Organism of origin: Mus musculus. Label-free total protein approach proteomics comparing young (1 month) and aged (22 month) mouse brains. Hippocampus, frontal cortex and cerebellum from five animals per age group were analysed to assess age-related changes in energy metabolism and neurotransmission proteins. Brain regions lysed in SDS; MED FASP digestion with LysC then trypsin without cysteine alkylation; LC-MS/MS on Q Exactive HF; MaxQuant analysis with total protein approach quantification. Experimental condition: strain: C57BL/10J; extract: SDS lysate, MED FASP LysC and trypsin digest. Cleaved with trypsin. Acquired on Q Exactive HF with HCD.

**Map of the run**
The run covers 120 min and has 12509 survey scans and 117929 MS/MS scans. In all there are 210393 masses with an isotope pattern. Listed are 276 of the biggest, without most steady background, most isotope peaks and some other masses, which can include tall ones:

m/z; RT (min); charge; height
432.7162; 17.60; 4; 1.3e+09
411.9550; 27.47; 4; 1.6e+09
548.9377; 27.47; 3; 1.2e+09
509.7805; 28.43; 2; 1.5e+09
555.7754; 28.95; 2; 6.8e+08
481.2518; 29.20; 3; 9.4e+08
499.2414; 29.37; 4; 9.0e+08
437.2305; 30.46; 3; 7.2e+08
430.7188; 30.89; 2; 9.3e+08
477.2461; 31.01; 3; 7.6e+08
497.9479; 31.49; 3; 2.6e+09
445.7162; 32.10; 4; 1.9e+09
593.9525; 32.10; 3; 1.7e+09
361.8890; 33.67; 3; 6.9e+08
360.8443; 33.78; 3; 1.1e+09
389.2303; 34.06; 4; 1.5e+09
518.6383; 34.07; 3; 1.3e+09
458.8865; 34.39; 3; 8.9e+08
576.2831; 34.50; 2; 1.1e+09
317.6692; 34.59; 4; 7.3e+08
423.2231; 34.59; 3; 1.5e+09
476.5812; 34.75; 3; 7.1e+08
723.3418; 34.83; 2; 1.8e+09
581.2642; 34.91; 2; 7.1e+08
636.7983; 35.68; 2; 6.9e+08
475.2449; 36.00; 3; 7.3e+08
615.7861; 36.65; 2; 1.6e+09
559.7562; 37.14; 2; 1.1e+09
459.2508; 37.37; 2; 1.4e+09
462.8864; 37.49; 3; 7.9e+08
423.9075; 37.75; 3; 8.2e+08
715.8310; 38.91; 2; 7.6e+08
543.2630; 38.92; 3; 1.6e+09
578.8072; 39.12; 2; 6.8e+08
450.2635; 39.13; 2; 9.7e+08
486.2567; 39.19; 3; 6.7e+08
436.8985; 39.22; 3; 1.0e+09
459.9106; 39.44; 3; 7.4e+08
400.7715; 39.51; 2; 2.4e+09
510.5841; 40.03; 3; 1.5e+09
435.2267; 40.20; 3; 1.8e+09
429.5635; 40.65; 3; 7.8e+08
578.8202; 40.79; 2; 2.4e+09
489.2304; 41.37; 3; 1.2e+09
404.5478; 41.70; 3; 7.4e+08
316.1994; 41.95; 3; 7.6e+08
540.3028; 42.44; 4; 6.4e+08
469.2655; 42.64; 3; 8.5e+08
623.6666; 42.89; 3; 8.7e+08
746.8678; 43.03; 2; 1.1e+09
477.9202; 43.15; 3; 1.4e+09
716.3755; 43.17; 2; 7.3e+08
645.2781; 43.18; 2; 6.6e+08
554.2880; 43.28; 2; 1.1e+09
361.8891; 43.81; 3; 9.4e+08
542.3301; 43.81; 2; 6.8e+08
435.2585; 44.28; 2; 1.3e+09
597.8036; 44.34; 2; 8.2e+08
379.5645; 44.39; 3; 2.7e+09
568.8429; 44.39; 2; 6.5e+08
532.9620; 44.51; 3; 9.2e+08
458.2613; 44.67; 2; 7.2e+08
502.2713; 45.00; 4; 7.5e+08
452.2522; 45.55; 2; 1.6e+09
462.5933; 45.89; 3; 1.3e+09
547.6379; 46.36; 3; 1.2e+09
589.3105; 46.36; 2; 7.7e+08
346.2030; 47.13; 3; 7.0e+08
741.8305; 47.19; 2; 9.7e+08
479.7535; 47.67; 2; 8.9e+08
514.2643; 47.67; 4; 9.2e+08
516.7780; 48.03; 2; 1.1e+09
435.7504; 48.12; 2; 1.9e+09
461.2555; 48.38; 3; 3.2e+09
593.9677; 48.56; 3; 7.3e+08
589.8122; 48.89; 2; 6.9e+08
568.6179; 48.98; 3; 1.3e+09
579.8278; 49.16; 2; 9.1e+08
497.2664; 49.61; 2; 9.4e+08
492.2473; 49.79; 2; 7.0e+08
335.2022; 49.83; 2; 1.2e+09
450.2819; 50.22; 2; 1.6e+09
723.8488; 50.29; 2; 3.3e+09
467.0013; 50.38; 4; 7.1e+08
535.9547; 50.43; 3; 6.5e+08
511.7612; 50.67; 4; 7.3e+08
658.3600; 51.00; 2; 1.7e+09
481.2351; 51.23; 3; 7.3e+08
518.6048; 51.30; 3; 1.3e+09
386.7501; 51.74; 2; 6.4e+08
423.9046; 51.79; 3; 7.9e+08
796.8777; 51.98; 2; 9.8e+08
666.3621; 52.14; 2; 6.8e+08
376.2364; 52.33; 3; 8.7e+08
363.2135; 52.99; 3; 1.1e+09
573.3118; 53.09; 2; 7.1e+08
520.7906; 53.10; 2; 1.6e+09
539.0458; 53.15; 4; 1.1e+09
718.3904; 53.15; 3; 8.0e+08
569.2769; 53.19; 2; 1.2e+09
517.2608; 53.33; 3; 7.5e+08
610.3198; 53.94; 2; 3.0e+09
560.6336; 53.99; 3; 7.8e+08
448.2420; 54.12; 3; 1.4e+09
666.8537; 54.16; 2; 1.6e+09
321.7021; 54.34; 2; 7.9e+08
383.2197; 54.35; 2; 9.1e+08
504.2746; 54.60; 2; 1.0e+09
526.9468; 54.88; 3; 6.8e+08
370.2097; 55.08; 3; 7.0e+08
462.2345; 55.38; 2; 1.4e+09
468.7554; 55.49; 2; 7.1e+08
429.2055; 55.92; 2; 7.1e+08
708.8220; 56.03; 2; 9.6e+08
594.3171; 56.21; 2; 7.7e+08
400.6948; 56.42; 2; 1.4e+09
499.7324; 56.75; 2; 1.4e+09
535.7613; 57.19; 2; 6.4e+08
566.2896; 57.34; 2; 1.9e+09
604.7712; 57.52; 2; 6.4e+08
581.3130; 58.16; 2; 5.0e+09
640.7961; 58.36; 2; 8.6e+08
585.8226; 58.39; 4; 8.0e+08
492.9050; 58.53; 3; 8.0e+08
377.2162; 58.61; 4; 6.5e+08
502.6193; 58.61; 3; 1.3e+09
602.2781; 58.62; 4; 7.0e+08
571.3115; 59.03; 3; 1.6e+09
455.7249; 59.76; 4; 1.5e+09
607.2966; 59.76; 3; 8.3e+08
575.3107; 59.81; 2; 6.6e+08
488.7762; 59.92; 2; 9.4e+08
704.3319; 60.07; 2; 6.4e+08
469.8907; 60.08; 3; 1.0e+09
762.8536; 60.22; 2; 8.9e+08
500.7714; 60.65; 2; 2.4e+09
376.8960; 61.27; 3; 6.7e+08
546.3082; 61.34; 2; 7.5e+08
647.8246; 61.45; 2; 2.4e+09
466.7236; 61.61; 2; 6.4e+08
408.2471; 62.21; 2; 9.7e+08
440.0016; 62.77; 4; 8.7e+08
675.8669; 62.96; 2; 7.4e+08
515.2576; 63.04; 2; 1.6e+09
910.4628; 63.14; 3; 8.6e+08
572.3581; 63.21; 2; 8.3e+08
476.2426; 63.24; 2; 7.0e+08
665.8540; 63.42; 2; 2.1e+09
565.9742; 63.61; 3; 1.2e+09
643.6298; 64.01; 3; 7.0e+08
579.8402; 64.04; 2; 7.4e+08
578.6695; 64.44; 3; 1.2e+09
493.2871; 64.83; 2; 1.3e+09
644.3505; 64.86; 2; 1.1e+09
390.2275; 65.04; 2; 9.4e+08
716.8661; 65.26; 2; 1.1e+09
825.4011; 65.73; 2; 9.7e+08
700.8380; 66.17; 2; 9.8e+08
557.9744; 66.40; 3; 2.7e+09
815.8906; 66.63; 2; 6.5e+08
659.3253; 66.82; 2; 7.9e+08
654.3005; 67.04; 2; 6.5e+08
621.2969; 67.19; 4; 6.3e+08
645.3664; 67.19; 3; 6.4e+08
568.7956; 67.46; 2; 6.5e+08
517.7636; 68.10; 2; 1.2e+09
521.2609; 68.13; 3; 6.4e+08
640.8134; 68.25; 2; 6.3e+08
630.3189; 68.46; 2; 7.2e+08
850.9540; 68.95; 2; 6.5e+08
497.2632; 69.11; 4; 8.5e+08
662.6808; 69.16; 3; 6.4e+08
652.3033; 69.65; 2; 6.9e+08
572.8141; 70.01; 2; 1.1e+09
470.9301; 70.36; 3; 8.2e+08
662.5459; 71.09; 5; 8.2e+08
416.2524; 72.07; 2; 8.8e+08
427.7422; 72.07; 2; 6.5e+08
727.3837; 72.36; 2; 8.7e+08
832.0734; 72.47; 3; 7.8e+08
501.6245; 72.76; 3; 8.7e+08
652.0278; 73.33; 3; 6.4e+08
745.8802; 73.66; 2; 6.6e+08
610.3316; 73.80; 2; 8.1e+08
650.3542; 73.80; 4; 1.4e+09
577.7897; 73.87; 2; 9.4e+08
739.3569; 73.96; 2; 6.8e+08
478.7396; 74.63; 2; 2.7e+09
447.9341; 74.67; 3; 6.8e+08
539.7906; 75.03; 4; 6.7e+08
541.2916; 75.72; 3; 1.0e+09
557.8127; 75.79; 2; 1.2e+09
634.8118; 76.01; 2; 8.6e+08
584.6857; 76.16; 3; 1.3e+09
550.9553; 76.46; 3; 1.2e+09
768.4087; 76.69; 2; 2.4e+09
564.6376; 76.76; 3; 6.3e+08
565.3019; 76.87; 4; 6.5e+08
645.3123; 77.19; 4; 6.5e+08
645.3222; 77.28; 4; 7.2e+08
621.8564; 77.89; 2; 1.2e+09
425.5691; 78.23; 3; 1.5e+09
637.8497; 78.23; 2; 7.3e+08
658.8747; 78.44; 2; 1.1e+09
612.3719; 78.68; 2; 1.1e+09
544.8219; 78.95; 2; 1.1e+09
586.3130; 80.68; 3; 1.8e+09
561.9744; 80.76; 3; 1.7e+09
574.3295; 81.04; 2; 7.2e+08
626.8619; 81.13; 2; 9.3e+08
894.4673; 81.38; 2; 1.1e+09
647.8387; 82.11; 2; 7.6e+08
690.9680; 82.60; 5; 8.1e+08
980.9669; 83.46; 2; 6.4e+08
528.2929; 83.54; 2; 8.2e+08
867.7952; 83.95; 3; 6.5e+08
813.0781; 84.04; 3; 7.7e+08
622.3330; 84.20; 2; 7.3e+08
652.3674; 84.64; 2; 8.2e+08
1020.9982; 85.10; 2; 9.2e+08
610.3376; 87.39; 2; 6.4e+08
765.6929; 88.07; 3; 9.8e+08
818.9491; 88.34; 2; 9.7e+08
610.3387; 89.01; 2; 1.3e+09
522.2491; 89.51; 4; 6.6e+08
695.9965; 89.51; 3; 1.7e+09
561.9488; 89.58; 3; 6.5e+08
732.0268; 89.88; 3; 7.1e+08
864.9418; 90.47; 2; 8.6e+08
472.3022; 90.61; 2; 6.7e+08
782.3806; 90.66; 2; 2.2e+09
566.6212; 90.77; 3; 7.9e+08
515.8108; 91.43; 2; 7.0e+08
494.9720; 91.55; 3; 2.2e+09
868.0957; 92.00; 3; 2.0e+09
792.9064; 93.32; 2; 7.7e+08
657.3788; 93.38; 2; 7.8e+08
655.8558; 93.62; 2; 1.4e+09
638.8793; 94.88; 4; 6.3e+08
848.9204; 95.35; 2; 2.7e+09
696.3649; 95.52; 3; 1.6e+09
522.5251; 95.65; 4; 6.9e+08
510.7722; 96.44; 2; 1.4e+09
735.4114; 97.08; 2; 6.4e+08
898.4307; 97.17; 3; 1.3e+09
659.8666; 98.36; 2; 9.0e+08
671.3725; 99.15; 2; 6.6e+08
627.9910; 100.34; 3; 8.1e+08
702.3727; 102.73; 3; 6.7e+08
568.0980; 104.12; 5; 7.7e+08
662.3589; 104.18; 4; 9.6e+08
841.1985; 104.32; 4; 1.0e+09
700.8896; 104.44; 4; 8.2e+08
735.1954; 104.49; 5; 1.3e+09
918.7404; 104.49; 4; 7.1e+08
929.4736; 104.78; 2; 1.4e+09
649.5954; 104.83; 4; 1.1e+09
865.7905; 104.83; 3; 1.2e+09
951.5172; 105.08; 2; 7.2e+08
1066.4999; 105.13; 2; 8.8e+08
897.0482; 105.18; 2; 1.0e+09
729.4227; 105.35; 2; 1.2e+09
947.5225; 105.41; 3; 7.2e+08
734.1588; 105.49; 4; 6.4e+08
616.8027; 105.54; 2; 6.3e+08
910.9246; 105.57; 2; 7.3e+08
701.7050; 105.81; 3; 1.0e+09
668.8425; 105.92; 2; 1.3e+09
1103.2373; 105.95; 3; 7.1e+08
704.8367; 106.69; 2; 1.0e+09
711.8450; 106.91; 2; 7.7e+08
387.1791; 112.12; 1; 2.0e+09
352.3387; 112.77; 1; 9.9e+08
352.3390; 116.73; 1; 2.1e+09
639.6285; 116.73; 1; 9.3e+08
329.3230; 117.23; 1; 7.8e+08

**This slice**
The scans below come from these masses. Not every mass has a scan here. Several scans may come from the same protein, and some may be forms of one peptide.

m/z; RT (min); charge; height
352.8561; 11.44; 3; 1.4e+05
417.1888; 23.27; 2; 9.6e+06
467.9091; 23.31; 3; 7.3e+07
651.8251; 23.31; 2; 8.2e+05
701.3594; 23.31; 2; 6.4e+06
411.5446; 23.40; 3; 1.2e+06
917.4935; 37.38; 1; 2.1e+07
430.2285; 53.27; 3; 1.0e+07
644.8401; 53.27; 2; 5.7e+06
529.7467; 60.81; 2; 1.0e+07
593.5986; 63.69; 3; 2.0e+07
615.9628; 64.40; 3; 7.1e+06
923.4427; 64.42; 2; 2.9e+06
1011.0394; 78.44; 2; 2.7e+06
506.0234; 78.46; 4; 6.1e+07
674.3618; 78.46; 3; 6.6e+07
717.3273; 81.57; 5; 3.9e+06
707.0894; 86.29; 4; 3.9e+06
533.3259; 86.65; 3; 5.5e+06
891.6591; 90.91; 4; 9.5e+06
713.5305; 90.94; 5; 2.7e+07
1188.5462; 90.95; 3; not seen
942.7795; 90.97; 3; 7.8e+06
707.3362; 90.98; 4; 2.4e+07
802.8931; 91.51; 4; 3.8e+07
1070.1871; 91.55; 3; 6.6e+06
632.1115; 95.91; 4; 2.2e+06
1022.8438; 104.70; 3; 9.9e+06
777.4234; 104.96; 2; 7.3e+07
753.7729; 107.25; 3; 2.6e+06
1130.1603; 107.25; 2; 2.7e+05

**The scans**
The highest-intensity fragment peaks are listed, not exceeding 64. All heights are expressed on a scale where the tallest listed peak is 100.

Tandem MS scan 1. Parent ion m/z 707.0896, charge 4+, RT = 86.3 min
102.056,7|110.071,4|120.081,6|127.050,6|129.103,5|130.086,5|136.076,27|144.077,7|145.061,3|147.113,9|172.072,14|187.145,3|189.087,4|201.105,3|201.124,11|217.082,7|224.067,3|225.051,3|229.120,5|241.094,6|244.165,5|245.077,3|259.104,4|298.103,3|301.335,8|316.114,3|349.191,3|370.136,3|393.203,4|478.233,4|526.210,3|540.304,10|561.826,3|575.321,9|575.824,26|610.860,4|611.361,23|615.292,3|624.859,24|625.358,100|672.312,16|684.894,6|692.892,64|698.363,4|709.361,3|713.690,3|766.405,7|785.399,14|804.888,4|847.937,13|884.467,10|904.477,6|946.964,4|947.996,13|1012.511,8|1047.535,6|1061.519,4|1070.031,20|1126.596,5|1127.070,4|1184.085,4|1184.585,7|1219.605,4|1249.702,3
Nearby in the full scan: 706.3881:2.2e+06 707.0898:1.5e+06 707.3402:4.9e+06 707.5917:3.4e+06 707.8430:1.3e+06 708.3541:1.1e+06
Possible identities:
  NGSEADIDESLYSRQLYVLGHEAMK (0.99)
Protein: Ubiquitin-like modifier-activating enzyme 1 (Uba1, Q02053)
Fragment annotation: 147.113 -> y1; 349.191 -> y3; 478.233 -> y4; 615.292 -> y5; 672.312 -> y6; 785.399 -> y7; 393.203 -> y7++; 884.467 -> y8; 1047.535 -> y9; 766.405 -> y13++; 847.937 -> y14++; 904.477 -> y15++; 947.996 -> y16++; 1012.511 -> y17++; 1070.031 -> y18++; 713.690 -> y18+++; 1184.085 -> y20++; 1219.605 -> y21++; 172.072 -> b2; 259.104 -> b3; 129.103 -> y1-H2O; 130.086 -> y1-NH3; 1061.519 -> y18-NH3++; 241.094 -> b3-H2O; 370.136 -> b4-H2O; 144.077 -> a2; 298.103 -> internal EAD-H2O; 316.114 -> internal EAD; 102.056 -> Imm-E; 110.071 -> Imm-H; 136.076 -> Imm-Y; 1184.585 -> y20++ isotope

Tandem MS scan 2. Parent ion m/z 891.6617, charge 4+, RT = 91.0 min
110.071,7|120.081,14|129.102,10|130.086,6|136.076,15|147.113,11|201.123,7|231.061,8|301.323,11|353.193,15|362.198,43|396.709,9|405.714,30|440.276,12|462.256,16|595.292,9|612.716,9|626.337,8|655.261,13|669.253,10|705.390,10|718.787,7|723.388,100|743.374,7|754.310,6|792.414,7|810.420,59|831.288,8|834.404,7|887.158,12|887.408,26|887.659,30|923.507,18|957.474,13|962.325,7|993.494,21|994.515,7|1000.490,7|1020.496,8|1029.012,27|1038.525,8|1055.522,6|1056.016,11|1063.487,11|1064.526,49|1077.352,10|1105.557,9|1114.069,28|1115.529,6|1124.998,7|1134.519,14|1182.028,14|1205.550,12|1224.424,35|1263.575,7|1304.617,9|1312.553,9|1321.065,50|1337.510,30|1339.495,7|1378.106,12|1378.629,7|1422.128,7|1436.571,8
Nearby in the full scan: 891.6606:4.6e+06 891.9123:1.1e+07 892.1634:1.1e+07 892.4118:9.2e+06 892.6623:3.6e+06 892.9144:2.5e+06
Possible identities:
  DDDSNFHMDFIVAASNLRAENYDISPADRHK (0.99)
Protein: Ubiquitin-like modifier-activating enzyme 1 (Uba1, Q02053)
Fragment annotation: 147.113 -> y1; 440.276 -> y3; 626.337 -> y5; 723.388 -> y6; 362.198 -> y6++; 810.420 -> y7; 405.714 -> y7++; 923.507 -> y8; 462.256 -> y8++; 1038.525 -> y9; 993.494 -> y17++; 1029.012 -> y18++; 1064.526 -> y19++; 1114.069 -> y20++; 957.474 -> y25+++; 231.061 -> b2; 831.288 -> b7; 962.325 -> b8; 1077.352 -> b9; 1224.424 -> b10; 612.716 -> b10++; 1337.510 -> b11; 669.253 -> b11++; 1436.571 -> b12; 718.787 -> b12++; 754.310 -> b13++; 1124.998 -> b20++; 1182.028 -> b21++; 1321.065 -> b23++; 129.102 -> y1-H2O; 130.086 -> y1-NH3; 353.193 -> y6-H2O++; 792.414 -> y7-H2O; 396.709 -> y7-H2O++; 1020.496 -> y18-NH3++; 1055.522 -> y19-H2O++; 1056.016 -> y19-NH3++; 1105.557 -> y20-NH3++; 1312.553 -> b23-NH3++; 887.158 -> parent-H2O++++; 887.408 -> parent-NH3++++; 201.123 -> internal IS; 110.071 -> Imm-H; 120.081 -> Imm-F; 136.076 -> Imm-Y; 887.659 -> parent-NH3++++ isotope

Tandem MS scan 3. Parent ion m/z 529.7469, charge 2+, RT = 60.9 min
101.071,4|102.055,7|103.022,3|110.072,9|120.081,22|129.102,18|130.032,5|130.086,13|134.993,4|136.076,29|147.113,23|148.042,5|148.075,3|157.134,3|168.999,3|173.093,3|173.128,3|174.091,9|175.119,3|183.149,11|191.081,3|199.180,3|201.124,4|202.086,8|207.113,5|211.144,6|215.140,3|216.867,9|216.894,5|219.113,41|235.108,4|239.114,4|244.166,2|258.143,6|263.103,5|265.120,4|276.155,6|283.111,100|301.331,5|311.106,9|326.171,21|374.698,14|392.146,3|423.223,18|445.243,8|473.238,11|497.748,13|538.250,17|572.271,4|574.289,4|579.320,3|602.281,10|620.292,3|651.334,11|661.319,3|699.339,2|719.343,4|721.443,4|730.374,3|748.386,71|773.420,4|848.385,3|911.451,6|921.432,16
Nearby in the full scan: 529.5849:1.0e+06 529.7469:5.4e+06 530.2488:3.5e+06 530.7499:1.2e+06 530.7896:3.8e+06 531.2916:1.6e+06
Possible identities:
  M[+15.9949]YPIDFEK (0.99)
Protein: Ubiquitin-like modifier-activating enzyme 1 (Uba1, Q02053) (or a close relative)
Fragment annotation: 147.113 -> y1; 276.155 -> y2; 423.223 -> y3; 538.250 -> y4; 651.334 -> y5; 326.171 -> y5++; 748.386 -> y6; 374.698 -> y6++; 911.451 -> y7; 311.106 -> b2; 129.102 -> y1-H2O; 130.086 -> y1-NH3; 258.143 -> y2-H2O; 730.374 -> y6-H2O; 572.271 -> b5-CH4SO; 719.343 -> b6-CH4SO; 848.385 -> b7-CH4SO; 283.111 -> a2; 497.748 -> parent-CH4SO++; 183.149 -> internal PI-CO; 211.144 -> internal PI; 235.108 -> internal DF-CO; 263.103 -> internal DF; 392.146 -> internal DFE; 473.238 -> internal PIDF; 602.281 -> internal PIDFE; 102.055 -> Imm-E; 120.081 -> Imm-F; 136.076 -> Imm-Y

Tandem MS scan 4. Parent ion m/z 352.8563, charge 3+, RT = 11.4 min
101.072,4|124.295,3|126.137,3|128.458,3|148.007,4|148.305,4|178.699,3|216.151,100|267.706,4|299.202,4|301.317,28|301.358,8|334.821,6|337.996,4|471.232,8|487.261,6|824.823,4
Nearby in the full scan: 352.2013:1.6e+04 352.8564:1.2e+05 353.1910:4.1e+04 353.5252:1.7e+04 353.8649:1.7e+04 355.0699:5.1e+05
Possible identities:
  NRAEVSQPR (0.65)
Protein: Ubiquitin-like modifier-activating enzyme 1 (Uba1, Q02053), if the peptide is right
Fragment annotation: 487.261 -> y4; 471.232 -> b4; 101.072 -> Imm-Q

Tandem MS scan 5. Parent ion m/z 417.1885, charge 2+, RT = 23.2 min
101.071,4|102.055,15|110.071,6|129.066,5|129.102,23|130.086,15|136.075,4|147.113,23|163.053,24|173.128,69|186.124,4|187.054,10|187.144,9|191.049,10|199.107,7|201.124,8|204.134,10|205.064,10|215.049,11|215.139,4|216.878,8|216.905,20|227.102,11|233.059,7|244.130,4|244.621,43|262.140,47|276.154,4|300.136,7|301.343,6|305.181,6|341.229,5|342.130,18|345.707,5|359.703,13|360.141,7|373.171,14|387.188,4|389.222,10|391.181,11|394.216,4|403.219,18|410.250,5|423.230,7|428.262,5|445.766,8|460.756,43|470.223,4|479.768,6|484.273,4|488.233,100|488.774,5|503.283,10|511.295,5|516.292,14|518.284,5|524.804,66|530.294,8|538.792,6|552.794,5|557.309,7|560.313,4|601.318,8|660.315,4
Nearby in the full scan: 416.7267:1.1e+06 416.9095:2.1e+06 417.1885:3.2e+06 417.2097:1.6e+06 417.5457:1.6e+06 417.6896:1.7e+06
Possible identities:
  ECLPEDK (0.99)
Protein: Ubiquitin-like modifier-activating enzyme 1 (Uba1, Q02053)
Fragment annotation: 147.113 -> y1; 262.140 -> y2; 391.181 -> y3; 488.233 -> y4; 244.621 -> y4++; 601.318 -> y5; 233.059 -> b2; 129.102 -> y1-H2O; 130.086 -> y1-NH3; 244.130 -> y2-H2O; 373.171 -> y3-H2O; 470.223 -> y4-H2O; 215.049 -> b2-H2O; 102.055 -> a1; 205.064 -> a2; 342.130 -> internal PED

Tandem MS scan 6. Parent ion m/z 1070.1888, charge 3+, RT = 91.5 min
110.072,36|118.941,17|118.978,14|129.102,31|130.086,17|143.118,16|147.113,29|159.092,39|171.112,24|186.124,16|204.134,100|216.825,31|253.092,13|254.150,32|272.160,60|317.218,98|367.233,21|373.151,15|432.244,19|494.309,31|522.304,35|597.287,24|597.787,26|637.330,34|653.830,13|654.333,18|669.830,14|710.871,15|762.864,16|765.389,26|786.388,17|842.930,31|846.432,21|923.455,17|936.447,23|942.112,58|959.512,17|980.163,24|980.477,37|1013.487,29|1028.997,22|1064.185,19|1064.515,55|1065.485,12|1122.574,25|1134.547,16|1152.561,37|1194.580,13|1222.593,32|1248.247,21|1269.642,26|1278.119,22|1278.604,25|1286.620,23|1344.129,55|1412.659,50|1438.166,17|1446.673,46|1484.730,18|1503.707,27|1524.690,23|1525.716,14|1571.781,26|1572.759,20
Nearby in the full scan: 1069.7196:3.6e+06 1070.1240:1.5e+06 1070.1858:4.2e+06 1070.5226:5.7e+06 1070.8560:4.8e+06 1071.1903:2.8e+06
Possible identities:
  AVTLHDQGTTQWADLSSQFYLREEDIGK (0.99)
Protein: Ubiquitin-like modifier-activating enzyme 1 (Uba1, Q02053)
Fragment annotation: 147.113 -> y1; 204.134 -> y2; 317.218 -> y3; 432.244 -> y4; 846.432 -> y7; 959.512 -> y8; 1122.574 -> y9; 1269.642 -> y10; 1484.730 -> y12; 1571.781 -> y13; 786.388 -> y13++; 842.930 -> y14++; 1028.997 -> y17++; 1222.593 -> y21++; 1286.620 -> y22++; 1344.129 -> y23++; 1412.659 -> y24++; 1013.487 -> y26+++; 171.112 -> b2; 272.160 -> b3; 522.304 -> b5; 637.330 -> b6; 765.389 -> b7; 923.455 -> b9; 1152.561 -> b11; 669.830 -> b12++; 1524.690 -> b14; 762.864 -> b14++; 1446.673 -> b25++; 129.102 -> y1-H2O; 130.086 -> y1-NH3; 186.124 -> y2-H2O; 1278.119 -> y22-NH3++; 254.150 -> b3-H2O; 367.233 -> b4-H2O; 1134.547 -> b11-H2O; 1438.166 -> b25-NH3++; 143.118 -> a2; 494.309 -> a5; 1064.185 -> parent-H2O+++; 1064.515 -> parent-NH3+++; 253.092 -> internal HD; 373.151 -> internal WAD; 110.072 -> Imm-H; 159.092 -> Imm-W

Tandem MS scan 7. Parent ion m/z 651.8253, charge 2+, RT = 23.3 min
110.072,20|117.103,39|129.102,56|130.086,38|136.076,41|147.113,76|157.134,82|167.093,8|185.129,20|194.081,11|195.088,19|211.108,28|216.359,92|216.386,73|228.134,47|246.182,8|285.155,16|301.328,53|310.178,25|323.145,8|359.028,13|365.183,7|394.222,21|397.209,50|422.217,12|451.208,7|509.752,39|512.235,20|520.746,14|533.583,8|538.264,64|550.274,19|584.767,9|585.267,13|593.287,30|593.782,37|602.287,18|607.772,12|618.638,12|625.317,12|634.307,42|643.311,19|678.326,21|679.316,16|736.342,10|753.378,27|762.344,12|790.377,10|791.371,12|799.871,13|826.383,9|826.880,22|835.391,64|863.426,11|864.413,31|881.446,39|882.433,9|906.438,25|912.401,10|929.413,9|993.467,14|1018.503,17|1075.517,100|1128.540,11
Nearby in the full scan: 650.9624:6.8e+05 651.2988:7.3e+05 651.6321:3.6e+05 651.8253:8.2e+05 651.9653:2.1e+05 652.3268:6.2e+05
Possible identities:
  VQGHQQLDSYK (0.99)
Protein: Ubiquitin-like modifier-activating enzyme 1 (Uba1, Q02053)
Fragment annotation: 147.113 -> y1; 310.178 -> y2; 397.209 -> y3; 512.235 -> y4; 625.317 -> y5; 753.378 -> y6; 881.446 -> y7; 1018.503 -> y8; 509.752 -> y8++; 1075.517 -> y9; 538.264 -> y9++; 602.287 -> y10++; 228.134 -> b2; 285.155 -> b3; 422.217 -> b4; 550.274 -> b5; 678.326 -> b6; 906.438 -> b8; 993.467 -> b9; 129.102 -> y1-H2O; 130.086 -> y1-NH3; 736.342 -> y6-NH3; 863.426 -> y7-H2O; 864.413 -> y7-NH3; 593.287 -> y10-H2O++; 593.782 -> y10-NH3++; 211.108 -> b2-NH3; 394.222 -> a4; 643.311 -> parent-NH3++; 167.093 -> internal GH-CO; 195.088 -> internal GH; 323.145 -> internal QGH; 451.208 -> internal QGHQ; 110.072 -> Imm-H; 136.076 -> Imm-Y

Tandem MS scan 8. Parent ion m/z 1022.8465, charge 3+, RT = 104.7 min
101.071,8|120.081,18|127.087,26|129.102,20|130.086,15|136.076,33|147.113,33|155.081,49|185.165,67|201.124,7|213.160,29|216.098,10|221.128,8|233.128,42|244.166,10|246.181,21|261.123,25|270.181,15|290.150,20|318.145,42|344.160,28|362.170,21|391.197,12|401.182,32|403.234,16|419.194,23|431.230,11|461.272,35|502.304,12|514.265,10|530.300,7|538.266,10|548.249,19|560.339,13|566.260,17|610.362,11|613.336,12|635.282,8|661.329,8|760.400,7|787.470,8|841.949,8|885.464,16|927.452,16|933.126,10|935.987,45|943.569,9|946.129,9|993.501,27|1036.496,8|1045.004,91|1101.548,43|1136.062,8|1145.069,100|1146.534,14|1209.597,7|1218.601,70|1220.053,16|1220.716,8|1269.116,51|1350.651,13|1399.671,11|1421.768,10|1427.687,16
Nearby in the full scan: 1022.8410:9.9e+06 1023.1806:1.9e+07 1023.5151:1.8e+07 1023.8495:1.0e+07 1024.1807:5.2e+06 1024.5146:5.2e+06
Possible identities:
  VLGPYTFSICDTSNFSDYIRGGIVSQVK (0.99)
Protein: Ubiquitin-like modifier-activating enzyme 1 (Uba1, Q02053)
Fragment annotation: 147.113 -> y1; 246.181 -> y2; 461.272 -> y4; 560.339 -> y5; 787.470 -> y8; 943.569 -> y9; 610.362 -> y11++; 1421.768 -> y13; 841.949 -> y15++; 885.464 -> y16++; 935.987 -> y17++; 993.501 -> y18++; 1045.004 -> y19++; 1101.548 -> y20++; 1145.069 -> y21++; 1218.601 -> y22++; 1269.116 -> y23++; 1350.651 -> y24++; 933.126 -> y25+++; 1427.687 -> y26++; 213.160 -> b2; 270.181 -> b3; 530.300 -> b5; 129.102 -> y1-H2O; 130.086 -> y1-NH3; 1036.496 -> y19-NH3++; 1136.062 -> y21-H2O++; 1209.597 -> y22-H2O++; 613.336 -> b6-H2O; 760.400 -> b7-H2O; 185.165 -> a2; 502.304 -> a5; 127.087 -> internal GP-CO; 155.081 -> internal GP; 201.124 -> internal SI; 216.098 -> internal SQ; 233.128 -> internal PY-CO; 261.123 -> internal PY; 318.145 -> internal GPY; 344.160 -> internal PYT-H2O; 362.170 -> internal PYT; 419.194 -> internal GPYT; 431.230 -> internal LGPY; 101.071 -> Imm-Q; 120.081 -> Imm-F; 136.076 -> Imm-Y

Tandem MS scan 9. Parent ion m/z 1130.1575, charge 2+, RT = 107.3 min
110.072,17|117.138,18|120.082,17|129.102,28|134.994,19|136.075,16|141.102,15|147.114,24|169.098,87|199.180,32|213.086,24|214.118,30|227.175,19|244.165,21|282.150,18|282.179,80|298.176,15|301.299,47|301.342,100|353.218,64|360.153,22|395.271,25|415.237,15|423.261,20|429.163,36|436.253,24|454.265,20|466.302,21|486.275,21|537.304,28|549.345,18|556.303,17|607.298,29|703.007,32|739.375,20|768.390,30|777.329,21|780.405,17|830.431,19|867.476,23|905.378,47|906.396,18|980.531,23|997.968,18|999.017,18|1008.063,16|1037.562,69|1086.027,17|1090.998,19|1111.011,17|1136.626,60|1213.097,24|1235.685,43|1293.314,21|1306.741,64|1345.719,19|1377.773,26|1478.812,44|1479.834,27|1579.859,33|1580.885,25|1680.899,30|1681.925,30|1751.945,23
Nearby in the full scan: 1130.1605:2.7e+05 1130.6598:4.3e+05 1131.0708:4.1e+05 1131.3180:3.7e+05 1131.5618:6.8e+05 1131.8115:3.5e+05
Possible identities:
  IIPAIATTTAAVVGLVCLELYK (0.99)
Protein: Ubiquitin-like modifier-activating enzyme 1 (Uba1, Q02053)
Fragment annotation: 147.114 -> y1; 423.261 -> y3; 768.390 -> y6; 867.476 -> y7; 980.531 -> y8; 1037.562 -> y9; 1136.626 -> y10; 1235.685 -> y11; 1306.741 -> y12; 1377.773 -> y13; 1478.812 -> y14; 1579.859 -> y15; 1680.899 -> y16; 1751.945 -> y17; 227.175 -> b2; 395.271 -> b4; 129.102 -> y1-H2O; 1008.063 -> y20-H2O++; 199.180 -> a2; 282.179 -> internal IPA; 353.218 -> internal PAIA; 454.265 -> internal PAIAT; 136.075 -> Imm-Y

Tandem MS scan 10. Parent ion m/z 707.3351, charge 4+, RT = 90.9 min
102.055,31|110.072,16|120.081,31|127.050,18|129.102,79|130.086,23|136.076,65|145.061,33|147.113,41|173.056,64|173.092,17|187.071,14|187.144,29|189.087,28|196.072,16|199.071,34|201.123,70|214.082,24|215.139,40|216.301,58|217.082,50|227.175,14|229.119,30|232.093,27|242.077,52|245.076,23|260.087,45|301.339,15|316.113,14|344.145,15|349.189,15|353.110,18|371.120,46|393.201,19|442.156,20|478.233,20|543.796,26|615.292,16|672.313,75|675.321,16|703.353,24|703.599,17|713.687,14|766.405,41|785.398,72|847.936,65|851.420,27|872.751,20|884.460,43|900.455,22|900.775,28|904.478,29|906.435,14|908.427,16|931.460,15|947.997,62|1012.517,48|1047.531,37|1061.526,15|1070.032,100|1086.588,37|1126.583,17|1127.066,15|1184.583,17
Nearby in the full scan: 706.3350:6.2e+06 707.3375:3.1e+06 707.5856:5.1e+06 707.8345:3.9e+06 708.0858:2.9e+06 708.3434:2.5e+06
Against scan 1, this peptide measures about 0.98 Da heavier. Recurring here: that scan's y9, y13++, y14++, y15++, y16++, y17++, y18++ and y18+++. Shifted by that mass: scan 1's b2 to 173.056, b3 to 260.087.
Possible identities:
  N[+0.9840]GSEADIDESLYSRQLYVLGHEAMK (0.98)
Protein: Ubiquitin-like modifier-activating enzyme 1 (Uba1, Q02053)
Fragment annotation: 147.113 -> y1; 349.189 -> y3; 478.233 -> y4; 615.292 -> y5; 672.313 -> y6; 785.398 -> y7; 393.201 -> y7++; 884.460 -> y8; 1047.531 -> y9; 766.405 -> y13++; 847.936 -> y14++; 904.478 -> y15++; 947.997 -> y16++; 1012.517 -> y17++; 1070.032 -> y18++; 713.687 -> y18+++; 1126.583 -> y19++; 173.056 -> b2; 260.087 -> b3; 129.102 -> y1-H2O; 130.086 -> y1-NH3; 1061.526 -> y18-NH3++; 242.077 -> b3-H2O; 371.120 -> b4-H2O; 442.156 -> b5-H2O; 145.061 -> a2; 232.093 -> a3; 187.071 -> internal AD; 189.087 -> internal SE-CO; 199.071 -> internal SE-H2O; 201.123 -> internal SL; 217.082 -> internal SE; 229.119 -> internal DI; 245.076 -> internal DE; 316.113 -> internal EAD; 344.145 -> internal DID; 102.055 -> Imm-E; 110.072 -> Imm-H; 136.076 -> Imm-Y

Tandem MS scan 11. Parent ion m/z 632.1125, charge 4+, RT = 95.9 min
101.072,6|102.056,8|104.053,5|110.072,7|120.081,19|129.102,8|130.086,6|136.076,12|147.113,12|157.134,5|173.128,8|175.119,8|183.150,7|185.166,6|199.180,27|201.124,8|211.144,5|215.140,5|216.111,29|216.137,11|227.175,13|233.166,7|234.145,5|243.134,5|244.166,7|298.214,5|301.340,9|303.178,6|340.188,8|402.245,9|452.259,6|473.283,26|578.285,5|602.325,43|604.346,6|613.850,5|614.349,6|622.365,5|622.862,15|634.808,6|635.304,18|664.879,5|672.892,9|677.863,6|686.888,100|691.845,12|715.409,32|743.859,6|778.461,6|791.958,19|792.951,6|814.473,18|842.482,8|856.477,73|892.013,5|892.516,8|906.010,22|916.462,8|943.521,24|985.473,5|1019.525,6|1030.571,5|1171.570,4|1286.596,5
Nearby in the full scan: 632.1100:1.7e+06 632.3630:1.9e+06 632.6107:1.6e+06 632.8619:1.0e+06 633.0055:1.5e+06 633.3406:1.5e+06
Possible identities:
  FVERTLRLAGTQPLEVLEAVQR (0.90)
Protein: Ubiquitin-like modifier-activating enzyme 1 (Uba1, Q02053)
Fragment annotation: 175.119 -> y1; 303.178 -> y2; 402.245 -> y3; 473.283 -> y4; 602.325 -> y5; 715.409 -> y6; 814.473 -> y7; 943.521 -> y8; 622.862 -> b11++; 686.888 -> b12++; 791.958 -> b14++; 856.477 -> b15++; 906.010 -> b16++; 604.346 -> b16+++; 613.850 -> b11-H2O++; 614.349 -> b11-NH3++; 842.482 -> parent+++; 183.150 -> internal PL-CO; 211.144 -> internal PL; 215.140 -> internal TL; 243.134 -> internal LE; 340.188 -> internal PLE; 101.072 -> Imm-Q; 102.056 -> Imm-E; 120.081 -> Imm-F
Looks chimeric with: LIALSIDSVEDHLAWSK (3+), giving 147.113 -> y1; 227.175 -> b2; 234.145 -> y2; 298.214 -> b3; 985.473 -> y8; 1171.570 -> y10; 1286.596 -> y11

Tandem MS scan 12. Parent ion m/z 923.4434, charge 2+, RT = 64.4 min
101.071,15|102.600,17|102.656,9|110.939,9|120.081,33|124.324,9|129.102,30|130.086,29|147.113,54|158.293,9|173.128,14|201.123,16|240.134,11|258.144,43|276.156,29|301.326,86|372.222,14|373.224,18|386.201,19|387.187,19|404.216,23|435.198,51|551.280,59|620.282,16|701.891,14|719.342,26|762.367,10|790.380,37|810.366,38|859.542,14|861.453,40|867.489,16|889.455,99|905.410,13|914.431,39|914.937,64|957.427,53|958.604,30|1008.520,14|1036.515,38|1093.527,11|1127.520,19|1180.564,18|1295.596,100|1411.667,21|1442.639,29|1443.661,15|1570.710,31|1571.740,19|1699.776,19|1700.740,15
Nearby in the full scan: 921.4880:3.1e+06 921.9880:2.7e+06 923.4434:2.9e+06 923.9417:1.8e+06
Possible identities:
  RYDGQVAVFGSDFQEK (0.99)
Protein: Ubiquitin-like modifier-activating enzyme 1 (Uba1, Q02053)
Fragment annotation: 147.113 -> y1; 276.156 -> y2; 404.216 -> y3; 551.280 -> y4; 810.366 -> y7; 957.427 -> y8; 1127.520 -> y10; 1411.667 -> y13; 435.198 -> b3; 620.282 -> b5; 719.342 -> b6; 790.380 -> b7; 889.455 -> b8; 1036.515 -> b9; 1093.527 -> b10; 1180.564 -> b11; 1295.596 -> b12; 1570.710 -> b14; 1699.776 -> b15; 129.102 -> y1-H2O; 130.086 -> y1-NH3; 258.144 -> y2-H2O; 386.201 -> y3-H2O; 387.187 -> y3-NH3; 861.453 -> a8; 1008.520 -> a9; 914.431 -> parent-H2O++; 914.937 -> parent-NH3++; 101.071 -> Imm-Q; 120.081 -> Imm-F

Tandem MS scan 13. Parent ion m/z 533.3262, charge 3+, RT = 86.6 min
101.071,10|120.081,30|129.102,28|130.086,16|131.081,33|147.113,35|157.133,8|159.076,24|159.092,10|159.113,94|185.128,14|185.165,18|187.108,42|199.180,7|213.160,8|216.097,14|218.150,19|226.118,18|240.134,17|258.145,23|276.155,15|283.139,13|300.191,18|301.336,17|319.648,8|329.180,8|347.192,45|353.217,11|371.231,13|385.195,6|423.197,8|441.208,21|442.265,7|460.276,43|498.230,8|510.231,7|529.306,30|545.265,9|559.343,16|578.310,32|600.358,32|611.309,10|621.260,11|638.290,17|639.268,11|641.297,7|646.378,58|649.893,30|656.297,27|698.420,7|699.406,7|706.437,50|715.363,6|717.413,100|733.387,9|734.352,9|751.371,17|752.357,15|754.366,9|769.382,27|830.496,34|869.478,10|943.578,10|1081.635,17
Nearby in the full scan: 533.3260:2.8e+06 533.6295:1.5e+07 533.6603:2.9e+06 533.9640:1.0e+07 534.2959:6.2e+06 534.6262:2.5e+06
Possible identities:
  SVLVSGLRGLGVEIAK (0.90)
Protein: Ubiquitin-like modifier-activating enzyme 1 (Uba1, Q02053)
Fragment annotation: 147.113 -> y1; 218.150 -> y2; 460.276 -> y4; 559.343 -> y5; 600.358 -> y12++; 649.893 -> y13++; 706.437 -> y14++; 187.108 -> b2; 300.191 -> b3; 129.102 -> y1-H2O; 130.086 -> y1-NH3; 442.265 -> y4-H2O; 159.113 -> a2; 240.134 -> internal SGL-H2O; 258.145 -> internal SGL

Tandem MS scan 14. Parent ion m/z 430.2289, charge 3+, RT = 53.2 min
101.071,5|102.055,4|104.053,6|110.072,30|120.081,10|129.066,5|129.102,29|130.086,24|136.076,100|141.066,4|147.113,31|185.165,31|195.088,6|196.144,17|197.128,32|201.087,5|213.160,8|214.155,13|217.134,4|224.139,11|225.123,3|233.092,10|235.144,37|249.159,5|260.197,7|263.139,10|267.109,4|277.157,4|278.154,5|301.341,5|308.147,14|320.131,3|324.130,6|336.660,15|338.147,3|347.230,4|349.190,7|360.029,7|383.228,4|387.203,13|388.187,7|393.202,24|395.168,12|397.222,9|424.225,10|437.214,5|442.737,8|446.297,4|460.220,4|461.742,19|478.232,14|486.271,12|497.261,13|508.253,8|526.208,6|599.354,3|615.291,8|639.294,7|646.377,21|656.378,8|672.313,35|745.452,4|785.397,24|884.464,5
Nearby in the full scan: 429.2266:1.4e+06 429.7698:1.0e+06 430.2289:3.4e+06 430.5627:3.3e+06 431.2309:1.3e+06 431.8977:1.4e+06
Against scan 1, this peptide measures about 1536.66 Da lighter. The peaks in common include that scan's y1, y3, y4, y5, y6, y7, y7++ and y8.
Possible identities:
  QLYVLGHEAMK (0.99)
Protein: Ubiquitin-like modifier-activating enzyme 1 (Uba1, Q02053) (or a close relative)
Fragment annotation: 147.113 -> y1; 278.154 -> y2; 349.190 -> y3; 478.232 -> y4; 615.291 -> y5; 308.147 -> y5++; 672.313 -> y6; 336.660 -> y6++; 785.397 -> y7; 393.202 -> y7++; 884.464 -> y8; 442.737 -> y8++; 129.102 -> y1-H2O; 130.086 -> y1-NH3; 460.220 -> y4-H2O; 224.139 -> b2-H2O; 225.123 -> b2-NH3; 387.203 -> b3-H2O; 388.187 -> b3-NH3; 486.271 -> b4-H2O; 599.354 -> b5-H2O; 656.378 -> b6-H2O; 397.222 -> b7-H2O++; 461.742 -> b8-H2O++; 497.261 -> b9-H2O++; 101.071 -> a1; 214.155 -> a2; 424.225 -> parent-H2O+++; 185.165 -> internal VL-CO; 195.088 -> internal GH; 201.087 -> internal EA; 213.160 -> internal VL; 235.144 -> internal YV-CO; 249.159 -> internal LY-CO; 263.139 -> internal YV; 267.109 -> internal HE; 277.157 -> internal LY; 324.130 -> internal GHE; 338.147 -> internal HEA; 395.168 -> internal GHEA; 437.214 -> internal LGHE; 102.055 -> Imm-E; 104.053 -> Imm-M; 110.072 -> Imm-H; 136.076 -> Imm-Y

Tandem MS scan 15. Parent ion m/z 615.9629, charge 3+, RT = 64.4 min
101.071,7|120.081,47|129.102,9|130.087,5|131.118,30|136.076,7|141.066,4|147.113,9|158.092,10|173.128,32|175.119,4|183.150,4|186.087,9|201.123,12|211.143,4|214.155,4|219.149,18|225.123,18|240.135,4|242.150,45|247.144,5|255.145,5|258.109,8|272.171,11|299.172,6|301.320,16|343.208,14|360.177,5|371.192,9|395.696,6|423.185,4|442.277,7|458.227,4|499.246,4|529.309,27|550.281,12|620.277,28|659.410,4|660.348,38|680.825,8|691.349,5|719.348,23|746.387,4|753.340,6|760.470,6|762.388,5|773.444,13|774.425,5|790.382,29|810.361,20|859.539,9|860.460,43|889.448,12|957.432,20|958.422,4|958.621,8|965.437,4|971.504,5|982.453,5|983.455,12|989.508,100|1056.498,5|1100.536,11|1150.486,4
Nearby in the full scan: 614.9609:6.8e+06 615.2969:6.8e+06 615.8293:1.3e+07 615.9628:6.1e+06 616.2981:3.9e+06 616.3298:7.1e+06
The same neutral mass as scan 12, in a different charge state and at about the same time. The peaks in common include that scan's b5, b6, b7, b8, y1, y7 and y8.
Possible identities:
  RYDGQVAVFGSDFQEK (0.90)
Protein: Ubiquitin-like modifier-activating enzyme 1 (Uba1, Q02053)
Fragment annotation: 147.113 -> y1; 753.340 -> y6; 810.361 -> y7; 957.432 -> y8; 1056.498 -> y9; 620.277 -> b5; 719.348 -> b6; 360.177 -> b6++; 790.382 -> b7; 395.696 -> b7++; 889.448 -> b8; 129.102 -> y1-H2O; 130.087 -> y1-NH3; 691.349 -> a6; 762.388 -> a7; 299.172 -> internal QVA; 101.071 -> Imm-Q; 120.081 -> Imm-F; 136.076 -> Imm-Y

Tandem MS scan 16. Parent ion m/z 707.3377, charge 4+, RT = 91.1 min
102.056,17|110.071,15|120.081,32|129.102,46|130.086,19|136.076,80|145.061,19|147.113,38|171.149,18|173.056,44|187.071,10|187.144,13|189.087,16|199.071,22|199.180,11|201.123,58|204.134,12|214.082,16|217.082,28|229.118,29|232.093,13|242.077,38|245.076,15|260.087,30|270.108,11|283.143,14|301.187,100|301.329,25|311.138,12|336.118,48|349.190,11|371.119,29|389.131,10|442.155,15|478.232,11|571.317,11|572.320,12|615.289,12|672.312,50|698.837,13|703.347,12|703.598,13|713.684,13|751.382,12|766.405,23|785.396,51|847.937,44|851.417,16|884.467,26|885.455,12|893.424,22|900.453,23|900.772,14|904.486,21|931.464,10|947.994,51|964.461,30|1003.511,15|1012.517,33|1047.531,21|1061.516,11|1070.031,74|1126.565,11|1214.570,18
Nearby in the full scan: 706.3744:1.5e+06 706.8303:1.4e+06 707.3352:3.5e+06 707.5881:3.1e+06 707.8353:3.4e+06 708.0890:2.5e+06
The same precursor as scan 10 and at about the same time. Shared peaks include that scan's y13++, y14++, y15++, y16++, y17++, y18++, y18+++ and y19++.
Possible identities:
  N[+0.9840]GSEADIDESLYSRQLYVLGHEAMK (0.98)
Protein: Ubiquitin-like modifier-activating enzyme 1 (Uba1, Q02053)
Fragment annotation: 147.113 -> y1; 349.190 -> y3; 478.232 -> y4; 615.289 -> y5; 672.312 -> y6; 785.396 -> y7; 884.467 -> y8; 1047.531 -> y9; 766.405 -> y13++; 847.937 -> y14++; 904.486 -> y15++; 947.994 -> y16++; 1012.517 -> y17++; 1070.031 -> y18++; 713.684 -> y18+++; 1126.565 -> y19++; 751.382 -> y19+++; 173.056 -> b2; 260.087 -> b3; 389.131 -> b4; 129.102 -> y1-H2O; 130.086 -> y1-NH3; 1003.511 -> y17-H2O++; 1061.516 -> y18-NH3++; 242.077 -> b3-H2O; 371.119 -> b4-H2O; 442.155 -> b5-H2O; 145.061 -> a2; 232.093 -> a3; 187.071 -> internal AD; 189.087 -> internal SE-CO; 199.071 -> internal SE-H2O; 201.123 -> internal SL; 217.082 -> internal SE; 229.118 -> internal DI; 245.076 -> internal DE; 102.056 -> Imm-E; 110.071 -> Imm-H; 136.076 -> Imm-Y

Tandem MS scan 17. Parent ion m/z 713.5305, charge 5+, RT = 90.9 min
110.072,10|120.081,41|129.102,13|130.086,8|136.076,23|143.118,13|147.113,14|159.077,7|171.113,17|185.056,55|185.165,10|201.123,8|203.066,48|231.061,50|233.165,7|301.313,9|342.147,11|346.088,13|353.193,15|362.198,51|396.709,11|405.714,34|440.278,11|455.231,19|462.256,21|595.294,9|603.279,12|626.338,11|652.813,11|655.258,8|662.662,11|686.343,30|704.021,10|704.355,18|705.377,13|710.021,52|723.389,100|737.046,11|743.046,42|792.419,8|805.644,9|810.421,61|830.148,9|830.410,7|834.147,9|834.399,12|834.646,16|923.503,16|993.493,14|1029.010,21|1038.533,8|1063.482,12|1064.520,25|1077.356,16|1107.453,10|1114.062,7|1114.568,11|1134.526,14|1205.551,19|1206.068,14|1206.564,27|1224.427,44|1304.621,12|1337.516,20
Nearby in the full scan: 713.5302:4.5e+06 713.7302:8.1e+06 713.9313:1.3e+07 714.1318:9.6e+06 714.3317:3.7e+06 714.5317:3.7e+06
The same neutral mass as scan 2, in a different charge state and at about the same time. Recurring here: scan 2's y7++, y8, y8++, y9, y17++, y18++, y19++ and y20++.
Possible identities:
  DDDSNFHMDFIVAASNLRAENYDISPADRHK (0.99)
Protein: Ubiquitin-like modifier-activating enzyme 1 (Uba1, Q02053)
Fragment annotation: 147.113 -> y1; 440.278 -> y3; 626.338 -> y5; 723.389 -> y6; 362.198 -> y6++; 810.421 -> y7; 405.714 -> y7++; 923.503 -> y8; 462.256 -> y8++; 1038.533 -> y9; 993.493 -> y17++; 662.662 -> y17+++; 1029.010 -> y18++; 686.343 -> y18+++; 1064.520 -> y19++; 710.021 -> y19+++; 1114.062 -> y20++; 743.046 -> y20+++; 231.061 -> b2; 346.088 -> b3; 1077.356 -> b9; 1224.427 -> b10; 1337.516 -> b11; 129.102 -> y1-H2O; 130.086 -> y1-NH3; 705.377 -> y6-H2O; 353.193 -> y6-H2O++; 396.709 -> y7-H2O++; 203.066 -> a2; 143.118 -> internal VA-CO; 159.077 -> internal AS; 171.113 -> internal VA; 201.123 -> internal IS; 110.072 -> Imm-H; 120.081 -> Imm-F; 136.076 -> Imm-Y; 1114.568 -> y20++ isotope

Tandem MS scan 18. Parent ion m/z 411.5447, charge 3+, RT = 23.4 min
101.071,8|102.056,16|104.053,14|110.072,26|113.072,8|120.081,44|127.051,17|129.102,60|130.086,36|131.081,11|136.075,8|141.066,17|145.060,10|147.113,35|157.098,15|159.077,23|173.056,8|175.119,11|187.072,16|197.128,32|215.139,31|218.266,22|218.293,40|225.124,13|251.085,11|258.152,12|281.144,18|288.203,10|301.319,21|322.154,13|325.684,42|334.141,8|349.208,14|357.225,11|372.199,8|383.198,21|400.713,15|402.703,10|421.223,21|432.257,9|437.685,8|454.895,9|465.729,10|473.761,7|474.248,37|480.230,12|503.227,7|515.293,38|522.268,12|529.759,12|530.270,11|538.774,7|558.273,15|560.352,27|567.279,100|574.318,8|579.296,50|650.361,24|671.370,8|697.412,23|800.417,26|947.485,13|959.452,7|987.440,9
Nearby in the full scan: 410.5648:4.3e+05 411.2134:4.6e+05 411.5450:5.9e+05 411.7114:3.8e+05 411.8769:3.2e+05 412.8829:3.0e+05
Possible identities:
  VGEFCHSRGIK (0.99)
Protein: Ubiquitin-like modifier-activating enzyme 1 (Uba1, Q02053)
Fragment annotation: 147.113 -> y1; 560.352 -> y5; 697.412 -> y6; 349.208 -> y6++; 800.417 -> y7; 400.713 -> y7++; 947.485 -> y8; 474.248 -> y8++; 538.774 -> y9++; 567.279 -> y10++; 157.098 -> b2; 130.086 -> y1-NH3; 465.729 -> y8-NH3++; 529.759 -> y9-H2O++; 558.273 -> y10-H2O++; 129.102 -> a2; 159.077 -> internal GE-CO; 187.072 -> internal GE; 251.085 -> internal FC; 334.141 -> internal GEF; 102.056 -> Imm-E; 110.072 -> Imm-H; 120.081 -> Imm-F

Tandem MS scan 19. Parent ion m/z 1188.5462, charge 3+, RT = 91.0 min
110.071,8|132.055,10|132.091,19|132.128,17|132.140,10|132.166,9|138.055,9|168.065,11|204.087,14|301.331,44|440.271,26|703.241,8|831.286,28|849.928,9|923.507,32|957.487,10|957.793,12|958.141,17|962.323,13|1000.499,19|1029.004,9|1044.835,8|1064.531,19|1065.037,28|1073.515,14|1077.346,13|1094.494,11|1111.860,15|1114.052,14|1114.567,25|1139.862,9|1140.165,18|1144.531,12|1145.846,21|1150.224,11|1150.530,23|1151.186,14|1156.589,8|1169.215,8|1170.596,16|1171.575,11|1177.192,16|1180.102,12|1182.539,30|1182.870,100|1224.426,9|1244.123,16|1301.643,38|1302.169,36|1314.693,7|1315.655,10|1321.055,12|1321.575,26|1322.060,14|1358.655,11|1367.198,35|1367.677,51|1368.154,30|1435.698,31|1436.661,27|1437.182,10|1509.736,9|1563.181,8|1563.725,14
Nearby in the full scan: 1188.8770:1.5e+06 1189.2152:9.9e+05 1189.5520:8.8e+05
Same neutral mass as scan 17, at another charge and at about the same time. The peaks in common include that scan's b9, b10, y3, y8, y18++, y19++ and y20++.
Possible identities:
  DDDSNFHMDFIVAASNLRAENYDISPADRHK (0.90)
Protein: Ubiquitin-like modifier-activating enzyme 1 (Uba1, Q02053)
Fragment annotation: 440.271 -> y3; 923.507 -> y8; 1315.655 -> y11; 1029.004 -> y18++; 1064.531 -> y19++; 1114.052 -> y20++; 1170.596 -> y21++; 1244.123 -> y22++; 1301.643 -> y23++; 1435.698 -> y25++; 1073.515 -> y28+++; 1111.860 -> y29+++; 831.286 -> b7; 962.323 -> b8; 1077.346 -> b9; 1224.426 -> b10; 1321.055 -> b23++; 1358.655 -> y24-NH3++; 1182.539 -> parent-H2O+++; 1182.870 -> parent-NH3+++; 110.071 -> Imm-H; 1065.037 -> y19++ isotope

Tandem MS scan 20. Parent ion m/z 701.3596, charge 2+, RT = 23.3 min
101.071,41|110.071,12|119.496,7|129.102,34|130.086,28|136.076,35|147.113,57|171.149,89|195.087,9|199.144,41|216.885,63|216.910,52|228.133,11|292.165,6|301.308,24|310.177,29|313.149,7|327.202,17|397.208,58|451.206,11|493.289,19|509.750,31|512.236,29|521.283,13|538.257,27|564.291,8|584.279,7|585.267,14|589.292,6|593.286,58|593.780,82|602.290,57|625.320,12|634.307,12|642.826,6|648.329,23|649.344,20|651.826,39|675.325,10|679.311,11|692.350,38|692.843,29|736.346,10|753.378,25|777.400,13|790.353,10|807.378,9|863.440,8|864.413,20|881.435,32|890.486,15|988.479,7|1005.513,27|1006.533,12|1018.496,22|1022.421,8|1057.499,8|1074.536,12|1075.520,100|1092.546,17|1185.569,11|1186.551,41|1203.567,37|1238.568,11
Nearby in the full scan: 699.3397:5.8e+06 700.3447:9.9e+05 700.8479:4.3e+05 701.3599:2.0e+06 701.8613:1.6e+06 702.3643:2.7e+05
Relative to scan 7, this peptide measures about 99.07 Da heavier. The two peak together, so the shorter may have broken off the longer in the ion source. Recurring here: scan 7's y5, y6, y7, y8, y8++, y9, y9++ and y10++. Shifted by that mass: scan 7's b2 to 327.202 (b3 here), b4 to 521.283 (b5 here), b5 to 649.344 (b6 here), b6 to 777.400 (b7 here), b8 to 1005.513 (b9 here).
Possible identities:
  VVQGHQQLDSYK (0.99)
Protein: Ubiquitin-like modifier-activating enzyme 1 (Uba1, Q02053)
Fragment annotation: 147.113 -> y1; 310.177 -> y2; 397.208 -> y3; 512.236 -> y4; 625.320 -> y5; 753.378 -> y6; 881.435 -> y7; 1018.496 -> y8; 509.750 -> y8++; 1075.520 -> y9; 538.257 -> y9++; 1203.567 -> y10; 602.290 -> y10++; 651.826 -> y11++; 199.144 -> b2; 327.202 -> b3; 521.283 -> b5; 649.344 -> b6; 777.400 -> b7; 890.486 -> b8; 1005.513 -> b9; 1092.546 -> b10; 129.102 -> y1-H2O; 130.086 -> y1-NH3; 292.165 -> y2-H2O; 736.346 -> y6-NH3; 864.413 -> y7-NH3; 1057.499 -> y9-H2O; 1185.569 -> y10-H2O; 1186.551 -> y10-NH3; 593.286 -> y10-H2O++; 593.780 -> y10-NH3++; 642.826 -> y11-H2O++; 988.479 -> b9-NH3; 1074.536 -> b10-H2O; 1238.568 -> b11-NH3; 171.149 -> a2; 493.289 -> a5; 692.350 -> parent-H2O++; 692.843 -> parent-NH3++; 195.087 -> internal GH; 228.133 -> internal VQ; 451.206 -> internal QGHQ; 101.071 -> Imm-Q; 110.071 -> Imm-H; 136.076 -> Imm-Y

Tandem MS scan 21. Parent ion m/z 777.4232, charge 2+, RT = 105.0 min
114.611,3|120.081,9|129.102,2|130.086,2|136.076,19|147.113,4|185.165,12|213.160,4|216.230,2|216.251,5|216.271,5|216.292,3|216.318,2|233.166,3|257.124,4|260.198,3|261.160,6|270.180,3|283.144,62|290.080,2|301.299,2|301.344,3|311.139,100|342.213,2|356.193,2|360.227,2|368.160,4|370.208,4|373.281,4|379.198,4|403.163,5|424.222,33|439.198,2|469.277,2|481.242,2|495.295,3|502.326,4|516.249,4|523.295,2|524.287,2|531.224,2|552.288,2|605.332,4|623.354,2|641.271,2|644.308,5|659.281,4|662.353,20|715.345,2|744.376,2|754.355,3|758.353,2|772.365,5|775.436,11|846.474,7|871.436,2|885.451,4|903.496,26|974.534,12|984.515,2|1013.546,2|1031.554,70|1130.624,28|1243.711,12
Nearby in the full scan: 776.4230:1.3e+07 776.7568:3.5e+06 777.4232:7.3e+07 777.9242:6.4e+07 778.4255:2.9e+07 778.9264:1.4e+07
Possible identities:
  YFLVGAGAIGCELLK (0.99)
Protein: Ubiquitin-like modifier-activating enzyme 1 (Uba1, Q02053) (or a close relative)
Fragment annotation: 147.113 -> y1; 260.198 -> y2; 373.281 -> y3; 502.326 -> y4; 605.332 -> y5; 662.353 -> y6; 775.436 -> y7; 846.474 -> y8; 903.496 -> y9; 974.534 -> y10; 1031.554 -> y11; 1130.624 -> y12; 1243.711 -> y13; 311.139 -> b2; 424.222 -> b3; 523.295 -> b4; 129.102 -> y1-H2O; 130.086 -> y1-NH3; 1013.546 -> y11-H2O; 283.144 -> a2; 495.295 -> a4; 185.165 -> internal LV-CO; 213.160 -> internal LV; 233.166 -> internal FL-CO; 257.124 -> internal GAGA; 261.160 -> internal FL; 270.180 -> internal LVG; 290.080 -> internal GCE; 360.227 -> internal FLV; 403.163 -> internal IGCE; 120.081 -> Imm-F; 136.076 -> Imm-Y

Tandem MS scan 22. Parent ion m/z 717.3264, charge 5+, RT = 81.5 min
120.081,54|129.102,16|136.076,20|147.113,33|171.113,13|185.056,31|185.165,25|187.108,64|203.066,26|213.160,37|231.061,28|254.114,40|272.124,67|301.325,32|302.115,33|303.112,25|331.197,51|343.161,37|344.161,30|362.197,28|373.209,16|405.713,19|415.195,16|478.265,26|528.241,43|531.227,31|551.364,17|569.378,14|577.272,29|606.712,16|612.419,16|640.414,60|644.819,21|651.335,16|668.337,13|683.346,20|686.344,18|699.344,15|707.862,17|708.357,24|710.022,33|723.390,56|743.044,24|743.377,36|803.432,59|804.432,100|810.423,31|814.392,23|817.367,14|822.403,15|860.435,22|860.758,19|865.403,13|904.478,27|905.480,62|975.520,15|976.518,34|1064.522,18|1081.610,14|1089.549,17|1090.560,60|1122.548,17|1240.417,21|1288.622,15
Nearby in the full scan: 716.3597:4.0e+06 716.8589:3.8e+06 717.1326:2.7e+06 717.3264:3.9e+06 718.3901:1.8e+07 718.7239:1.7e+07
Possible identities:
  DDDSN[+0.9840]FHM[+15.9949]DFIVAASNLRAENYDISPADRHK isolated at M+2 (0.20)
  DDDSNFHM[+15.9949]DFIVAASNLRAEN[+0.9840]YDISPADRHK isolated at M+2 (0.15)
  DDDSNFHM[+15.9949]DFIVAASN[+0.9840]LRAENYDISPADRHK isolated at M+2 (0.10)
  DDDSNFHM[+15.9949]DFIVAASNLRAENYDISPADRHK isolated at M+3 (0.10)
Protein: Ubiquitin-like modifier-activating enzyme 1 (Uba1, Q02053), if the peptide is right
Fragment annotation, assuming the first: 147.113 -> y1; 723.390 -> y6; 362.197 -> y6++; 810.423 -> y7; 405.713 -> y7++; 686.344 -> y18+++; 1064.522 -> y19++; 710.022 -> y19+++; 743.044 -> y20+++; 231.061 -> b2; 129.102 -> y1-H2O; 203.066 -> a2; 120.081 -> Imm-F; 136.076 -> Imm-Y; 743.377 -> y20+++ isotope

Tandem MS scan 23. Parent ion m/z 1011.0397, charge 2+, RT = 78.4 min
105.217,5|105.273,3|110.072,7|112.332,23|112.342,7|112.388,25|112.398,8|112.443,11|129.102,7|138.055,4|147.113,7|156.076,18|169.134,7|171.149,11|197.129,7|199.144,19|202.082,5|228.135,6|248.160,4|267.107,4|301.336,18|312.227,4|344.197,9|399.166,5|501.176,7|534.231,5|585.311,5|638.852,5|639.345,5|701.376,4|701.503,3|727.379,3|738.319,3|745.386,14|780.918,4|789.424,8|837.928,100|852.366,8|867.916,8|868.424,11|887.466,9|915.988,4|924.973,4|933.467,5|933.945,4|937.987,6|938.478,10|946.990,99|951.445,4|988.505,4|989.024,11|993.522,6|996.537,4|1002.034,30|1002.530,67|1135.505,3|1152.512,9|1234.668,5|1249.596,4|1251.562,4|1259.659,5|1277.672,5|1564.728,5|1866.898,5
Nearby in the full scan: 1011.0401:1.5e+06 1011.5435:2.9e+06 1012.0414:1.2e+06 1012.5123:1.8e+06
Possible identities:
  SNLNRQFLFRPWDVTK (0.90)
Protein: Ubiquitin-like modifier-activating enzyme 1 (Uba1, Q02053)
Fragment annotation: 147.113 -> y1; 248.160 -> y2; 745.386 -> y6; 202.082 -> b2; 585.311 -> b5; 638.852 -> b10++; 837.928 -> b13++; 887.466 -> b14++; 937.987 -> b15++; 129.102 -> y1-H2O; 727.379 -> y6-H2O; 1259.659 -> b10-NH3; 1002.034 -> parent-H2O++; 1002.530 -> parent-NH3++; 399.166 -> internal PWD

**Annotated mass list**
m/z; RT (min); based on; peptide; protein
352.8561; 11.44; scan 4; NRAEVSQPR (uncertain); Uba1, if the peptide is right
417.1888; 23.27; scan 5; ECLPEDK; Uba1
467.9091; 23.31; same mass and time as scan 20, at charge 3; VVQGHQQLDSYK; Uba1
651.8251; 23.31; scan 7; VQGHQQLDSYK; Uba1
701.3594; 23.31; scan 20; VVQGHQQLDSYK; Uba1
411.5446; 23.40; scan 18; VGEFCHSRGIK; Uba1
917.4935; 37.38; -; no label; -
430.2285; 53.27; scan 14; QLYVLGHEAMK; Uba1 (or a close relative)
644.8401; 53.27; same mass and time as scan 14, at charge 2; QLYVLGHEAMK; Uba1 (or a close relative)
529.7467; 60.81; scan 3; M[+15.9949]YPIDFEK; Uba1 (or a close relative)
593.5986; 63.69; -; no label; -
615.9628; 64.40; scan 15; RYDGQVAVFGSDFQEK; Uba1
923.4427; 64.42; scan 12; RYDGQVAVFGSDFQEK; Uba1
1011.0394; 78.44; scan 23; SNLNRQFLFRPWDVTK; Uba1
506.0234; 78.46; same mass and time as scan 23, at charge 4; SNLNRQFLFRPWDVTK; Uba1
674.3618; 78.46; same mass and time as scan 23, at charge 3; SNLNRQFLFRPWDVTK; Uba1
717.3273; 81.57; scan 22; DDDSN[+0.9840]FHM[+15.9949]DFIVAASNLRAENYDISPADRHK isolated at M+2 (only a guess); Uba1, if the peptide is right
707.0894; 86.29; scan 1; NGSEADIDESLYSRQLYVLGHEAMK; Uba1
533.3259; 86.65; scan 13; SVLVSGLRGLGVEIAK; Uba1
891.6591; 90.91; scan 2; DDDSNFHMDFIVAASNLRAENYDISPADRHK; Uba1
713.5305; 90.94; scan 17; DDDSNFHMDFIVAASNLRAENYDISPADRHK; Uba1
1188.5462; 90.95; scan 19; DDDSNFHMDFIVAASNLRAENYDISPADRHK; Uba1
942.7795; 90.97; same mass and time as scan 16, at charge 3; N[+0.9840]GSEADIDESLYSRQLYVLGHEAMK; Uba1
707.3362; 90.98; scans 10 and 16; N[+0.9840]GSEADIDESLYSRQLYVLGHEAMK; Uba1
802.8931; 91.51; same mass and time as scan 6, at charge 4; AVTLHDQGTTQWADLSSQFYLREEDIGK; Uba1
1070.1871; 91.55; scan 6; AVTLHDQGTTQWADLSSQFYLREEDIGK; Uba1
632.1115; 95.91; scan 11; FVERTLRLAGTQPLEVLEAVQR; Uba1
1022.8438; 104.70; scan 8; VLGPYTFSICDTSNFSDYIRGGIVSQVK; Uba1
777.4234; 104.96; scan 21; YFLVGAGAIGCELLK; Uba1 (or a close relative)
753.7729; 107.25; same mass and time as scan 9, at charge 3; IIPAIATTTAAVVGLVCLELYK; Uba1
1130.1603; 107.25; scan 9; IIPAIATTTAAVVGLVCLELYK; Uba1

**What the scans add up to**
- Scans 1, 2, 3, 5, 6, 7, 8, 9, 10, 11, 12, 13, 14, 15, 16, 17, 18, 19, 20, 21 and 23: 16 peptides of Ubiquitin-like modifier-activating enzyme 1 (Uba1, Q02053). These scans cover residues 44-68, 74-89, 98-125, 175-185, 269-296, 430-436, 450-465, 471-485, 511-526, 672-693, 844-882 and 890-923 of its 1058 residues. 3 of the peptides could also come from a close relative. Scans 4 and 22 may belong here too.